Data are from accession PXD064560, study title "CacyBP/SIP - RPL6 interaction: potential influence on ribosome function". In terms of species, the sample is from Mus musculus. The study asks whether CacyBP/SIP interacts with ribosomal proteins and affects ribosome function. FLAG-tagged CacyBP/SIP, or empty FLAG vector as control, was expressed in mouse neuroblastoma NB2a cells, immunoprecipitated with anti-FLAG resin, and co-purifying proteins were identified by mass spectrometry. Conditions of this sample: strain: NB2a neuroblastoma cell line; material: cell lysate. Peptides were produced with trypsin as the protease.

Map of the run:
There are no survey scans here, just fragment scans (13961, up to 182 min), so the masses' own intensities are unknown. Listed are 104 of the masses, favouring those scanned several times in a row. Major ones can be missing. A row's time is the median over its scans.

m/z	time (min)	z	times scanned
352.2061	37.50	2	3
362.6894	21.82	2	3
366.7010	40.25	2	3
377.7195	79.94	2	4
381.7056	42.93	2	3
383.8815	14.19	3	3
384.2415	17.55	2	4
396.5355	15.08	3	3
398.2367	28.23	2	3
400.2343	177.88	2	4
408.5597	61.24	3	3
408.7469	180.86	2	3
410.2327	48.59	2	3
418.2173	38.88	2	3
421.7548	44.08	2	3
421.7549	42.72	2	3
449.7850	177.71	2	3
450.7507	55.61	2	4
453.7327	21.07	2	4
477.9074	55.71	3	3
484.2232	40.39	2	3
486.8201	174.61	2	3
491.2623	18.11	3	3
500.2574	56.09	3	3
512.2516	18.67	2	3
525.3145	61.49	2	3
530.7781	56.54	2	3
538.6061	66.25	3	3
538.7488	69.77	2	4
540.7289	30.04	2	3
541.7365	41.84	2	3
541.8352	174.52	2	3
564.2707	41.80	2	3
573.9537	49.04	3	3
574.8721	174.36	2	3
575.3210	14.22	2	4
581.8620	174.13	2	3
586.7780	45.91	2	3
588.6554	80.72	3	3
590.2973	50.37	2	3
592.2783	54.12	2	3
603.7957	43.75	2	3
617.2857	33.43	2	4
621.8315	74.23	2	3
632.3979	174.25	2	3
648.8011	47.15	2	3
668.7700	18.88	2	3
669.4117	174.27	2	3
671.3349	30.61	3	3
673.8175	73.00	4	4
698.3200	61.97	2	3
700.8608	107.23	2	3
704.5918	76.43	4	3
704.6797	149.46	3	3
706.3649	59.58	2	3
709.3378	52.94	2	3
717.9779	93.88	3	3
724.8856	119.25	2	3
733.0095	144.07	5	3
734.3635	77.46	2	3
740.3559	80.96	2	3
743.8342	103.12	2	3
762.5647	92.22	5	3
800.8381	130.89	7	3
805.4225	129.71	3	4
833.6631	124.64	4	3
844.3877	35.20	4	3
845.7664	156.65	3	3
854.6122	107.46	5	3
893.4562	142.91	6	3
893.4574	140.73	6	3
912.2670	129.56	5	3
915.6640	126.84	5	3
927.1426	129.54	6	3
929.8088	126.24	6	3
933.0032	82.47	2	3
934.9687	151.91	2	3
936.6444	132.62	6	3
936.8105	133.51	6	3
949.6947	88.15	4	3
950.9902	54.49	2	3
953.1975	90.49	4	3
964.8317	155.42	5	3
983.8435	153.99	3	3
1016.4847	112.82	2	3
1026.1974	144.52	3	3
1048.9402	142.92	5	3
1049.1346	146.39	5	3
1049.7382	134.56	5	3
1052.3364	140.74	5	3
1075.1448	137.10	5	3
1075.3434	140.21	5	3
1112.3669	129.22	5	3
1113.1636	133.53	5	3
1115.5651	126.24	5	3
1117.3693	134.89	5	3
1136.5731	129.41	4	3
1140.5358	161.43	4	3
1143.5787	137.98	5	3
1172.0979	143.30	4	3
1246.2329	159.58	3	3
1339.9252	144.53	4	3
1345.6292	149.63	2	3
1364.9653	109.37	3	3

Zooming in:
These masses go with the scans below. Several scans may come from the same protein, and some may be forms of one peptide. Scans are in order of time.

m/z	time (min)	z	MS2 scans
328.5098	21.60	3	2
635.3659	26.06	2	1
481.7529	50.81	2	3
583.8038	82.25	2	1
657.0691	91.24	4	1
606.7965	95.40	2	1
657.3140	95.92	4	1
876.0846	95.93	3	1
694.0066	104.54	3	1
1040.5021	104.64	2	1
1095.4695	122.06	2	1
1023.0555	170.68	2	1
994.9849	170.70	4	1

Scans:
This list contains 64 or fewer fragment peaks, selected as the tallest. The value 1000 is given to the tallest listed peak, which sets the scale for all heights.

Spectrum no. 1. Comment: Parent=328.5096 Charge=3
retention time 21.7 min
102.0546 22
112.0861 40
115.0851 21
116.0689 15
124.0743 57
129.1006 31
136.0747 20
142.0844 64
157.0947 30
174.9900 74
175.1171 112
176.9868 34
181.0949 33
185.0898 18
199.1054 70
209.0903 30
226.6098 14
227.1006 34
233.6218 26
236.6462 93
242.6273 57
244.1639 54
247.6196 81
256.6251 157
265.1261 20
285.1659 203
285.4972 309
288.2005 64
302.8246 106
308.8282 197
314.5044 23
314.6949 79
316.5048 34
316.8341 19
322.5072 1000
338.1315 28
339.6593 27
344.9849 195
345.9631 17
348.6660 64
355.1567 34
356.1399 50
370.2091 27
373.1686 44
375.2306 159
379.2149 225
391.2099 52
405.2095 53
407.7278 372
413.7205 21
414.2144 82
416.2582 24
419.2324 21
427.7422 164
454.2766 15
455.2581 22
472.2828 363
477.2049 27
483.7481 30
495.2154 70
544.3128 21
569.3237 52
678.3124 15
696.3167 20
Best match: (ac)-AATEPPSLR (probable)
Annotated peaks: prec-H2O^3 at 322.5072, y4 at 472.2828, y3 at 375.2306, y1 at 175.1171, y4^2 at 236.6462, y2 at 288.2005, y7-H2O^2 at 391.2099, R-NH3 immonium at 112.0861, a2 at 157.0947, E immonium at 102.0546, y4-NH3 at 455.2581, b7 at 696.3167, b2 at 185.0898, y4-H2O at 454.2766

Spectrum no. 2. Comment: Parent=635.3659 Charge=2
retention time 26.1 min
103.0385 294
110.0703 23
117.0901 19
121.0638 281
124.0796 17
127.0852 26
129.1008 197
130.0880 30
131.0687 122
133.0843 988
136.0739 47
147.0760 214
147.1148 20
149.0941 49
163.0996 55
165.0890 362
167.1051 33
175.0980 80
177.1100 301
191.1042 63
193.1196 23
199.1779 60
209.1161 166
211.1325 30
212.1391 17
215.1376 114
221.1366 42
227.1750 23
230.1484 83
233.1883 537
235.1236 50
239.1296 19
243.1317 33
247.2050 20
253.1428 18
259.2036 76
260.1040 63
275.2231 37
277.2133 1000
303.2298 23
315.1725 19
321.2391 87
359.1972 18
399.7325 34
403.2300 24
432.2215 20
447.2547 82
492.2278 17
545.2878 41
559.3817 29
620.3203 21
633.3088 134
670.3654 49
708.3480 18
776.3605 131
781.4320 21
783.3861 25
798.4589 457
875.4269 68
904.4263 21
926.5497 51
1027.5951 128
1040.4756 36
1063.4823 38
Best match: EITKPLRPMGK (probable)
Annotated peaks: y7 at 798.4589, y1-H2O at 129.1008, y9 at 1027.5951, a2 at 215.1376, y8 at 926.5497, y7^2 at 399.7325, b2 at 243.1317, y7-NH3 at 781.4320, y4 at 432.2215

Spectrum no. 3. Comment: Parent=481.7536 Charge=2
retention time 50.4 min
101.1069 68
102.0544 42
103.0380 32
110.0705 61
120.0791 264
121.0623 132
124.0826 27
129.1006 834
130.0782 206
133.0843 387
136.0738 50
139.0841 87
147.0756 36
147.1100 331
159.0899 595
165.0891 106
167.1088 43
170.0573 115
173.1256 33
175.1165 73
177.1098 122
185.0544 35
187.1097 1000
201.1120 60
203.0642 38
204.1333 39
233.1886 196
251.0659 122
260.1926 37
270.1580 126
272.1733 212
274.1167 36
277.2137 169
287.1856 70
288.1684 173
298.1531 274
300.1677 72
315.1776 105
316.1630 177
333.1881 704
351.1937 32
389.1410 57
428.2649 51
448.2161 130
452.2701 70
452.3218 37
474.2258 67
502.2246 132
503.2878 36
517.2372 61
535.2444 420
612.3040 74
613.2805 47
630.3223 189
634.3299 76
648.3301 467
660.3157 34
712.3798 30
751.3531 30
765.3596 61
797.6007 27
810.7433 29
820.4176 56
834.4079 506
Best match: KWISDWK (secure)
Annotated peaks: y1-H2O at 129.1006, y2 at 333.1881, W immonium at 159.0899, y6 at 834.4079, y5 at 648.3301, y4 at 535.2444, y1 at 147.1100, b2-NH3 at 298.1531, int WI-CO at 272.1733, b5 at 630.3223, y2-NH3 at 316.1630, int WISD at 502.2246, y3 at 448.2161, b2 at 315.1776, b5-H2O at 612.3040, int WI at 300.1677, a2 at 287.1856, a1 at 101.1069, y4-H2O at 517.2372, int SDW at 389.1410, b3 at 428.2649, int SD at 203.0642, int SD-H2O at 185.0544

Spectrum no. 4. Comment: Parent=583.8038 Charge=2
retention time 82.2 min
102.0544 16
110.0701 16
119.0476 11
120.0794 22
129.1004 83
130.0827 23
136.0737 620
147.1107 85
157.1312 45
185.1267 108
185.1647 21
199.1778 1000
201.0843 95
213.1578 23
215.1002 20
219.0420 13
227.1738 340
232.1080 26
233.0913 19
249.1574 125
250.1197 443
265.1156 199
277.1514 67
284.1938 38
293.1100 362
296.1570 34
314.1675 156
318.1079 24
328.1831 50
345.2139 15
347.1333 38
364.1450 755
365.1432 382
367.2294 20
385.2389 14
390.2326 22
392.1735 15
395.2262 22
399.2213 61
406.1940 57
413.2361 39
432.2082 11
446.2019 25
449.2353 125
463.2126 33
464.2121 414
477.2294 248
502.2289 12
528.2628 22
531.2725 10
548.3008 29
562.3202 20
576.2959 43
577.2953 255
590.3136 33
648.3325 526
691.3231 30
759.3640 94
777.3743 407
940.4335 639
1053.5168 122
Best match: LLYEALVDCK (secure)
Annotated peaks: a2 at 199.1778, int YEA at 364.1450, y8 at 940.4335, Y immonium at 136.0737, y6 at 648.3325, y2 at 250.1197, y4 at 464.2121, y7 at 777.3743, y3 at 365.1432, int YE at 293.1100, b2 at 227.1738, y5 at 577.2953, int LYEA at 477.2294, int YE-CO at 265.1156, int EAL at 314.1675, int LY-CO at 249.1574, y9 at 1053.5168, int AL at 185.1267, int EA at 201.0843, y7-H2O at 759.3640, y1 at 147.1107, y1-H2O at 129.1004, int LY at 277.1514, int ALVD at 399.2213, int LYE at 406.1940, int LVD at 328.1831, int AL-CO at 157.1312, int EALV at 413.2361, int ALV at 284.1938, y3-H2O at 347.1333, int EAL-H2O at 296.1570, b5 at 590.3136, y2-H2O at 232.1080, y4-H2O at 446.2019, int VDC at 318.1079, int LV at 213.1578, y1-NH3 at 130.0827, b3 at 390.2326, int LV-CO at 185.1647, int VD at 215.1002, a5 at 562.3202, y2-NH3 at 233.0913, E immonium at 102.0544, int DC at 219.0420

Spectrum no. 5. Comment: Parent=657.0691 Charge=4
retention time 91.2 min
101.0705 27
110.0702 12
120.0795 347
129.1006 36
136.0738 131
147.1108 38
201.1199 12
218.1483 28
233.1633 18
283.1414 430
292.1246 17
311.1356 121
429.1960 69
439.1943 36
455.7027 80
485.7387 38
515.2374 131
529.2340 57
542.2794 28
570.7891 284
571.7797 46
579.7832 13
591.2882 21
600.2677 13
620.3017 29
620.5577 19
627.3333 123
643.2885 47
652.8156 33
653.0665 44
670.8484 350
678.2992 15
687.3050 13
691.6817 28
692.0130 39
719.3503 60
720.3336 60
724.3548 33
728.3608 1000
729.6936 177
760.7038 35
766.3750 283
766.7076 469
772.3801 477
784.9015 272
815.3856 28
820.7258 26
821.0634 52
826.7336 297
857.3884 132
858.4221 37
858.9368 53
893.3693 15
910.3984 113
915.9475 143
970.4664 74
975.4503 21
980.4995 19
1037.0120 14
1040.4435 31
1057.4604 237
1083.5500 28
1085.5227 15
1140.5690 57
Best match: FYQNNKDFIDSLGLLHEQNMAK (secure)
Annotated peaks: y13^2 at 728.3608, y20^3 at 772.3801, a2 at 283.1414, y12^2 at 670.8484, F immonium at 120.0795, y21^3 at 826.7336, y10^2 at 570.7891, y14^2 at 784.9015, b8 at 1057.4604, y19^3 at 729.6936, y16^2 at 915.9475, y7 at 857.3884, Y immonium at 136.0738, y11^2 at 627.3333, b2 at 311.1356, b7 at 910.3984, b7^2 at 455.7027, y8 at 970.4664, y7^2 at 429.1960, y6 at 720.3336, y13-H2O^2 at 719.3503, y10 at 1140.5690, b8^2 at 529.2340, b10^2 at 643.2885, prec-NH3^4 isotope at 653.0665, y18^3 isotope at 692.0130, y1 at 147.1108, y8^2 at 485.7387, y1-H2O at 129.1006, b3 at 439.1943, prec-NH3^4 at 652.8156, b8-NH3 at 1040.4435, y21^4 at 620.3017, y2 at 218.1483, y9^2 at 542.2794, y18^3 at 691.6817, y9 at 1083.5500, Q immonium at 101.0705, y5 at 591.2882, y21^4 isotope at 620.5577, int YQ at 292.1246, b7-NH3 at 893.3693, y19-NH3^2 at 1085.5227, b11-NH3^2 at 678.2992, y18^2 at 1037.0120, H immonium at 110.0702, y2-NH3 at 201.1199

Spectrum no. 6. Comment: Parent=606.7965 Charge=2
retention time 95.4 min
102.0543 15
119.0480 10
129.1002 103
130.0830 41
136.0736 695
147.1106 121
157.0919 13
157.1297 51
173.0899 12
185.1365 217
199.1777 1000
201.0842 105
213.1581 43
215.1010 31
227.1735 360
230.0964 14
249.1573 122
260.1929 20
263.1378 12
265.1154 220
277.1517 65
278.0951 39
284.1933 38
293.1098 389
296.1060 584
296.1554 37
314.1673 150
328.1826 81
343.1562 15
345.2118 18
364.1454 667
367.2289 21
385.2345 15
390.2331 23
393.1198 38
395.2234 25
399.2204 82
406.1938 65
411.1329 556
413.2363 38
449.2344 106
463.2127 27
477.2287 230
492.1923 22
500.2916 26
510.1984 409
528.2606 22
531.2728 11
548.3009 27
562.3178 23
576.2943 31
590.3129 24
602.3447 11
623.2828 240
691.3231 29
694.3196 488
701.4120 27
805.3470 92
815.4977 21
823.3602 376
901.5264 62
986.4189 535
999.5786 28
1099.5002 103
Against scan 4, this peptide measures about 45.99 Da heavier. The peaks in common include scan 4's b2, b3, b5 and y1. Shifted by that mass: scan 4's y2 to 296.1060, y3 to 411.1329, y4 to 510.1984, y5 to 623.2828, y6 to 694.3196.
Best match: LLYEALVDC(mmts)K (secure)
Annotated peaks: a2 at 199.1777, Y immonium at 136.0736, int YEA at 364.1454, y2 at 296.1060, y3 at 411.1329, y8 at 986.4189, y6 at 694.3196, y4 at 510.1984, int YE at 293.1098, y7 at 823.3602, b2 at 227.1735, y5 at 623.2828, int LYEA at 477.2287, int YE-CO at 265.1154, int EAL at 314.1673, int LY-CO at 249.1573, y1 at 147.1106, int EA at 201.0842, y1-H2O at 129.1002, y9 at 1099.5002, y7-H2O at 805.3470, int ALVD at 399.2204, int LVD at 328.1826, int LY at 277.1517, int LYE at 406.1938, int LV at 213.1581, y1-NH3 at 130.0830, y2-H2O at 278.0951, int EALV at 413.2363, y3-H2O at 393.1198, int ALV at 284.1933, int EAL-H2O at 296.1554, int VD at 215.1010, b5 at 590.3129, a5 at 562.3178, b3 at 390.2331, y4-H2O at 492.1923, E immonium at 102.0543, int EA-CO at 173.0899

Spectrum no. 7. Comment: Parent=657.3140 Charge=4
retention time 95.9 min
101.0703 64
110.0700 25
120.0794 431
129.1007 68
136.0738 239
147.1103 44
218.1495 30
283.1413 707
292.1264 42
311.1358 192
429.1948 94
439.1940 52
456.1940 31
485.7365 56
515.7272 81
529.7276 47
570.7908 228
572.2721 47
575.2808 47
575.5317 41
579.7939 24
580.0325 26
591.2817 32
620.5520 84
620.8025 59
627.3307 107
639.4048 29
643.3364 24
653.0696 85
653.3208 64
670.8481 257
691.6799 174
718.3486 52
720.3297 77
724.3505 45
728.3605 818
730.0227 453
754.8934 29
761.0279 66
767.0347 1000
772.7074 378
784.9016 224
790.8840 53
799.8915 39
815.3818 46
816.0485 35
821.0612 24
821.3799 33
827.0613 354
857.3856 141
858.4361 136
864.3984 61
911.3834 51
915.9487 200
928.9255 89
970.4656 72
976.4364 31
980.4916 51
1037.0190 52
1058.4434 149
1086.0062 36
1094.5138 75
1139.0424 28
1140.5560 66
Relative to scan 5, this peptide measures about 0.98 Da heavier. Shared peaks include that scan's y10^2, y11^2, y12^2, y13^2, y14^2, y16^2, y18^2 and y18^3. Moved by the same mass, divided by the ion's charge: that scan's b7 to 911.3834, b7^2 to 456.1940, b8 to 1058.4434, b8^2 to 529.7276, y19^3 to 730.0227.
Best match: FYQN(deam)NKDFIDSLGLLHEQNMAK (favoured); or FYQNN(deam)KDFIDSLGLLHEQNMAK (outside chance)
The site of the modification is ambiguous.
Annotated peaks for the first candidate: y13^2 at 728.3605, a2 at 283.1413, y19^3 at 730.0227, F immonium at 120.0794, y20^3 at 772.7074, y21^3 at 827.0613, y12^2 at 670.8481, Y immonium at 136.0738, y10^2 at 570.7908, y14^2 at 784.9016, y16^2 at 915.9487, b2 at 311.1358, y18^3 at 691.6799, b8 at 1058.4434, y7 at 857.3856, y15^2 at 858.4361, y11^2 at 627.3307, y7^2 at 429.1948, y21^4 at 620.5520, y6 at 720.3297, y8 at 970.4656, y1-H2O at 129.1007, Q immonium at 101.0703, y21^4 isotope at 620.8025, y8^2 at 485.7365, y18^2 at 1037.0190, b3 at 439.1940, b7 at 911.3834, b8^2 at 529.7276, y1 at 147.1103, int YQ at 292.1264, y19-NH3^2 at 1086.0062, y5 at 591.2817, b7^2 at 456.1940, y2 at 218.1495, H immonium at 110.0700

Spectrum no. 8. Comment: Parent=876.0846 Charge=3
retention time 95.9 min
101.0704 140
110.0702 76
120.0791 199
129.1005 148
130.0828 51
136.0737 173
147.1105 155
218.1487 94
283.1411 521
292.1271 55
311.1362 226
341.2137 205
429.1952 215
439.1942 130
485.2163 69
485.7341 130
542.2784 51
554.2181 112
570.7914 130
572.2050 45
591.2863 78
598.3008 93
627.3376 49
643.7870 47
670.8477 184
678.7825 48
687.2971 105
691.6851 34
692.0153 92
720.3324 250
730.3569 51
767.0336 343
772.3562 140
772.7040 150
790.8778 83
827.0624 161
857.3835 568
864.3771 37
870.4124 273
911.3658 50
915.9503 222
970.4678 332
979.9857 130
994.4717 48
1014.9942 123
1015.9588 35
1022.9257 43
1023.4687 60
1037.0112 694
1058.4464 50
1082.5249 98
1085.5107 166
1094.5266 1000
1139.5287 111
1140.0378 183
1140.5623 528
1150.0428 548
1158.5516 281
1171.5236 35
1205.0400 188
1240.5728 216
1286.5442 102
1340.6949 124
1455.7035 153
Compared with scan 5, the neutral mass is about 0.98 Da heavier. The peaks in common include scan 5's y8^2, y9^2, y10, y10^2, y11^2, y12^2, y16^2 and y18^2. Shifted by that mass, divided by the ion's charge: that scan's b7 to 911.3658, b8 to 1058.4464, b10^2 to 643.7870, y20^3 to 772.7040, y21^3 to 827.0624.
Best match: FYQN(deam)NKDFIDSLGLLHEQNMAK (secure)
Annotated peaks: y19^2 at 1094.5266, y18^2 at 1037.0112, y7 at 857.3835, y20-NH3^2 at 1150.0428, y10 at 1140.5623, a2 at 283.1411, y8 at 970.4678, y20^2 at 1158.5516, prec-NH3^3 at 870.4124, y6 at 720.3324, b2 at 311.1362, y16^2 at 915.9503, b21^2 at 1240.5728, y7^2 at 429.1952, F immonium at 120.0791, b20^2 at 1205.0400, y12^2 at 670.8477, b19^2 isotope at 1140.0378, Y immonium at 136.0737, y19-H2O^2 at 1085.5107, y21^3 at 827.0624, y1 at 147.1105, y13 at 1455.7035, y20^3 at 772.7040, y1-H2O at 129.1005, Q immonium at 101.0704, b13^2 at 772.3562, y17^2 at 979.9857, y8^2 at 485.7341, b3 at 439.1942, y10^2 at 570.7914, y12 at 1340.6949, b4 at 554.2181, b19^2 at 1139.5287, b11^2 at 687.2971, b10 at 1286.5442, b18^2 at 1082.5249, y2 at 218.1487, y5 at 591.2863, H immonium at 110.0702, int YQ at 292.1271, y1-NH3 at 130.0828, y9^2 at 542.2784, b8 at 1058.4464, b7 at 911.3658, y11^2 at 627.3376, b11-NH3^2 at 678.7825, b10^2 at 643.7870, b9 at 1171.5236

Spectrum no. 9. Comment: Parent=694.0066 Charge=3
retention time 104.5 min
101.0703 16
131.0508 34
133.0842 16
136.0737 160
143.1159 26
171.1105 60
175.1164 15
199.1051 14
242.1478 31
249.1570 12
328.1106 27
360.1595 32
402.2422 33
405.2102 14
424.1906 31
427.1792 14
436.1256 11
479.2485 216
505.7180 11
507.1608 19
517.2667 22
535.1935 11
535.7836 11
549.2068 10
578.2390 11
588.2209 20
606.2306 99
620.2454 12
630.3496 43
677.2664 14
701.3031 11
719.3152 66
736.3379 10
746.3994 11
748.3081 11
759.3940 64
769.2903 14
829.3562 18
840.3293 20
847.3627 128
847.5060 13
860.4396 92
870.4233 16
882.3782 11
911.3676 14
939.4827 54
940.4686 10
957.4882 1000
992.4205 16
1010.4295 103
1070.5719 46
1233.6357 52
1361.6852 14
Best match: VAASC(mmts)GAIQYIPTELDQVR (secure)
Annotated peaks: y8 at 957.4882, y8^2 at 479.2485, Y immonium at 136.0737, b9 at 847.3627, b10 at 1010.4295, b7 at 606.2306, y7 at 860.4396, b8 at 719.3152, y6 at 759.3940, b2 at 171.1105, y8-H2O at 939.4827, y10 at 1233.6357, y9 at 1070.5719, y5 at 630.3496, y3 at 402.2422, b3 at 242.1478, a2 at 143.1159, y4 at 517.2667, b7-H2O at 588.2209, b9-H2O at 829.3562, b10-H2O at 992.4205, Q immonium at 101.0703, y1 at 175.1164, int PT at 199.1051, y11 at 1361.6852, int IQY at 405.2102, y9^2 at 535.7836, a7 at 578.2390, b8-H2O at 701.3031, b6 at 535.1935, y8-NH3 at 940.4686

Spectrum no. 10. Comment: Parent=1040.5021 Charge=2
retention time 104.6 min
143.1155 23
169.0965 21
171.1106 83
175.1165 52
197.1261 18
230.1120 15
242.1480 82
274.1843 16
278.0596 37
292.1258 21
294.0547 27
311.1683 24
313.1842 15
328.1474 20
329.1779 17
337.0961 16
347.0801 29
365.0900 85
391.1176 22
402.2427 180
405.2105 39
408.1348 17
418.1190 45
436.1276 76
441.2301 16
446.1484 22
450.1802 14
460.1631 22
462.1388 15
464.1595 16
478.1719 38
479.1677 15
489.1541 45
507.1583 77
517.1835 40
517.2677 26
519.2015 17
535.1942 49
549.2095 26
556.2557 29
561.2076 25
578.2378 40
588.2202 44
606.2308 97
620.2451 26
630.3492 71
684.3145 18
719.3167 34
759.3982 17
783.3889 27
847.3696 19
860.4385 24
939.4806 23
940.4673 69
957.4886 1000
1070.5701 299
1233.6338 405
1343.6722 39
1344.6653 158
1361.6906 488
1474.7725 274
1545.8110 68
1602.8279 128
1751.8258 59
Same neutral mass as scan 9, at another charge and at about the same time. Shared peaks include scan 9's y4, y5, y6, y7, y8, y9, y10 and y11.
Best match: VAASC(mmts)GAIQYIPTELDQVR (secure)
Annotated peaks: y8 at 957.4886, y11 at 1361.6906, y10 at 1233.6338, y9 at 1070.5701, y12 at 1474.7725, y3 at 402.2427, y11-NH3 at 1344.6653, y14 at 1602.8279, b7 at 606.2308, int ASC(mmts)G at 365.0900, b2 at 171.1106, b3 at 242.1480, y5 at 630.3492, y8-NH3 at 940.4673, y13 at 1545.8110, y15 at 1751.8258, y1 at 175.1165, b6 at 535.1942, b7-H2O at 588.2202, b6-H2O at 517.1835, a7 at 578.2378, int IQY at 405.2105, y11-H2O at 1343.6722, b5 at 478.1719, int C(mmts)GA at 278.0596, b8 at 719.3167, int PTELD at 556.2557, int SC(mmts)G at 294.0547, y4 at 517.2677, y7 at 860.4385, b4-H2O at 311.1683, y8-H2O at 939.4806, a2 at 143.1155, b5-H2O at 460.1631, int QY at 292.1258, int PTE at 328.1474, b9 at 847.3696, int PTELDQ at 684.3145, y6 at 759.3982, b4 at 329.1779, int IPTE at 441.2301, y2 at 274.1843, int AAS at 230.1120, int AIQ at 313.1842, a5 at 450.1802

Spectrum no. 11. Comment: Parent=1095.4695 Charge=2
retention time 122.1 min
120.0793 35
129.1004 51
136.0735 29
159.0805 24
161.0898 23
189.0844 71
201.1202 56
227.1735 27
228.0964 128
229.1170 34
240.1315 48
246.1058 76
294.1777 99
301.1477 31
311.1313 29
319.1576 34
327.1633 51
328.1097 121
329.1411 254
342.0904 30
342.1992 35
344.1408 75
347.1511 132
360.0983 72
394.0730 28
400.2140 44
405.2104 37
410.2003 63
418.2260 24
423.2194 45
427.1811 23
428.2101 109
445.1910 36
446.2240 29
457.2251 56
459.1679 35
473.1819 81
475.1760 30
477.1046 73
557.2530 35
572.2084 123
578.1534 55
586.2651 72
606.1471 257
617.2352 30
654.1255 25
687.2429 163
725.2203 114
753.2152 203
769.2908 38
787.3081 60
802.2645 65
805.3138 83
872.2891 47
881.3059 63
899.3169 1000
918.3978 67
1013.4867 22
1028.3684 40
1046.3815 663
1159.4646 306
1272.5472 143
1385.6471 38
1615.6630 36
Best match: TSGTVEDDLIIFPDDC(mmts)EFK (secure)
Annotated peaks: y7 at 899.3169, y8 at 1046.3815, y9 at 1159.4646, int PDDC(mmts)E at 606.1471, b4-H2O at 329.1411, int PDDC(mmts)EF at 753.2152, y5 at 687.2429, y10 at 1272.5472, b4 at 347.1511, b3-H2O at 228.0964, y4 at 572.2084, int PDD at 328.1097, b5-H2O at 428.2101, y2 at 294.1777, b8 at 805.3138, int EDDL at 473.1819, b3 at 246.1058, int VED at 344.1408, int PDDC(mmts) at 477.1046, int EDD at 360.0983, b2 at 189.0844, b9 at 918.3978, y6 at 802.2645, y7-H2O at 881.3059, b8-H2O at 787.3081, int TV at 201.1202, int DDLI at 457.2251, y1-H2O at 129.1004, y3 at 423.2194, y8-H2O at 1028.3684, y11 at 1385.6471, y3-H2O at 405.2104, y13 at 1615.6630, int TVED at 445.1910, F immonium at 120.0793, b6-H2O at 557.2530, int DLI at 342.1992, int VEDD at 459.1679, int VE at 229.1170, a4 at 319.1576, int EDD-H2O at 342.0904, int FPDD at 475.1760, b5 at 446.2240, int LI at 227.1735, a5 at 418.2260, a2 at 161.0898

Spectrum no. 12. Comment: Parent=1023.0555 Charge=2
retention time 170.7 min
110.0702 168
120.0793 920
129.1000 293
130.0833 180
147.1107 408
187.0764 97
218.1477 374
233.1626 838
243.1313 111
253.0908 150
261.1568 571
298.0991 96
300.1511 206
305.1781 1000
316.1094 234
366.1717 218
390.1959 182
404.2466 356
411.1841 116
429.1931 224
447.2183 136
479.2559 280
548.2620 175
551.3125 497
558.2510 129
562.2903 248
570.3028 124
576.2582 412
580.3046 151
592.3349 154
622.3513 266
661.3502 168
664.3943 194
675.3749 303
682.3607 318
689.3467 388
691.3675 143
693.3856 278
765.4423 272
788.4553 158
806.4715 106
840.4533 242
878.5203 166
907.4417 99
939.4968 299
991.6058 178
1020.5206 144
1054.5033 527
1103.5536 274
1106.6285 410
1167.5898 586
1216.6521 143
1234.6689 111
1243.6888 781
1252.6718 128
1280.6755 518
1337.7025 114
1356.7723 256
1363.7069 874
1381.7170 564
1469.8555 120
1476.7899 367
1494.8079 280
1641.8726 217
Best match: FLEGELIHDLLTIFVSAK (secure)
Annotated peaks: y3 at 305.1781, F immonium at 120.0793, b12-H2O at 1363.7069, a2 at 233.1626, y11 at 1243.6888, b10 at 1167.5898, b2 at 261.1568, b12 at 1381.7170, b9 at 1054.5033, b11 at 1280.6755, y5 at 551.3125, b5 at 576.2582, y10 at 1106.6285, y1 at 147.1107, b6 at 689.3467, y2 at 218.1477, b13-H2O at 1476.7899, y4 at 404.2466, b12-H2O^2 at 682.3607, y1-H2O at 129.1000, b13 at 1494.8079, int LIHD at 479.2559, y7 at 765.4423, y11^2 at 622.3513, y12 at 1356.7723, int EGE at 316.1094, int LEGE at 429.1931, int IHD at 366.1717, b14 at 1641.8726, int LEG at 300.1511, y6 at 664.3943, b3 at 390.1959, y1-NH3 at 130.0833, y9 at 991.6058, a5 at 548.2620, a6 at 661.3502, H immonium at 110.0702, y8 at 878.5203, int HD at 253.0908, b12^2 at 691.3675, b4 at 447.2183, b5-H2O at 558.2510, a11 at 1252.6718, y13 at 1469.8555, int LE at 243.1313, int EGE-H2O at 298.0991

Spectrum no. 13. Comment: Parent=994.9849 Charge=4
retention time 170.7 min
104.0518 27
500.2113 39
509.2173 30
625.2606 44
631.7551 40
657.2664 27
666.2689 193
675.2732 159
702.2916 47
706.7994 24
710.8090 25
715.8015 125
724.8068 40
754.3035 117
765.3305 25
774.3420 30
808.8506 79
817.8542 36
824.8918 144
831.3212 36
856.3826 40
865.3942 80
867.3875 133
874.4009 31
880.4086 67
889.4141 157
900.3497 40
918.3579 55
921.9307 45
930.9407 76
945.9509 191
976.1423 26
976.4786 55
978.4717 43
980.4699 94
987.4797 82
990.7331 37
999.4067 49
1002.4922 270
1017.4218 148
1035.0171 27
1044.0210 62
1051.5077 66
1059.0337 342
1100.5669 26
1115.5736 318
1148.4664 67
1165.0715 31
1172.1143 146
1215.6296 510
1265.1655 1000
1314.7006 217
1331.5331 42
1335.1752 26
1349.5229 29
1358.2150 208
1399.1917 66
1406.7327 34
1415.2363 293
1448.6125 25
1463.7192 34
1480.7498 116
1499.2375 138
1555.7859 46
Best match: EDDKDVESVMNSVVSLLLILEPDKQEALIESLC(mmts)EK (secure)
Annotated peaks: y22^2 at 1265.1655, y21^2 at 1215.6296, y18^2 at 1059.0337, y19^2 at 1115.5736, y25^2 at 1415.2363, y17^2 at 1002.4922, y23^2 at 1314.7006, y24^2 at 1358.2150, b12-H2O^2 at 666.2689, y16^2 at 945.9509, b12^2 at 675.2732, y15^2 at 889.4141, b9 at 1017.4218, y20^2 at 1172.1143, y14^2 at 824.8918, b27^2 at 1499.2375, y7 at 867.3875, b13-H2O^2 at 715.8015, y6 at 754.3035, y26^2 at 1480.7498, y8 at 980.4699, b18^2 at 987.4797, b16-H2O^2 at 865.3942, b15-H2O^2 at 808.8506, b17^2 at 930.9407, y15-H2O^2 at 880.4086, b10 at 1148.4664, y9 at 1051.5077, b25^2 at 1399.1917, b19^2 at 1044.0210, b26^3 isotope at 976.4786, b8 at 918.3579, b9-H2O at 999.4067, b6 at 702.2916, b28^2 at 1555.7859, b17-H2O^2 at 921.9307, y5 at 625.2606, b18-H2O^2 at 978.4717, b12-H2O at 1331.5331, b13^2 at 724.8068, b11^2 at 631.7551, b8-H2O at 900.3497, b9-H2O^2 at 500.2113, prec-NH3^4 at 990.7331, b7 at 831.3212, b15^2 at 817.8542, b26^2 at 1463.7192, y25-NH3^2 at 1406.7327, b16^2 at 874.4009, b21^2 at 1165.0715, b14^2 at 774.3420, b9^2 at 509.2173, b12 at 1349.5229, M immonium at 104.0518, b19-H2O^2 at 1035.0171, b24^2 at 1335.1752, b26^3 at 976.1423, b20^2 at 1100.5669, b14-H2O^2 at 765.3305, b13 at 1448.6125

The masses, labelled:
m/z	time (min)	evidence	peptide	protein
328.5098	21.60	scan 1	(ac)-AATEPPSLR	Prp4k
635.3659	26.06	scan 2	EITKPLRPMGK	Eif4g1
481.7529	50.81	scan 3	KWISDWK	Eif3m
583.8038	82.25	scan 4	LLYEALVDCK	Eif3m
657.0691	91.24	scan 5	FYQNNKDFIDSLGLLHEQNMAK	Eif3m
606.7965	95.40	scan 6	LLYEALVDC(mmts)K	Eif3m
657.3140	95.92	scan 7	FYQN(deam)NKDFIDSLGLLHEQNMAK (site uncertain)	Eif3m
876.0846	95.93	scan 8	FYQN(deam)NKDFIDSLGLLHEQNMAK	Eif3m
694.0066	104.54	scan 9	VAASC(mmts)GAIQYIPTELDQVR	Eif3m
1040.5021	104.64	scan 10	VAASC(mmts)GAIQYIPTELDQVR	Eif3m
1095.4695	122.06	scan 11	TSGTVEDDLIIFPDDC(mmts)EFK	Adrm1
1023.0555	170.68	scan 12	FLEGELIHDLLTIFVSAK	Eif3m
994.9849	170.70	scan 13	EDDKDVESVMNSVVSLLLILEPDKQEALIESLC(mmts)EK	Eif3m

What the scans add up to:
- Scans 3, 4, 5, 6, 7, 8, 9, 10, 12 and 13: 6 peptides of Eukaryotic translation initiation factor 3 subunit M (Eif3m, Q99JX4). These scans cover residues 55-89, 130-155, 167-176, 231-248 and 255-276 of its 374 residues.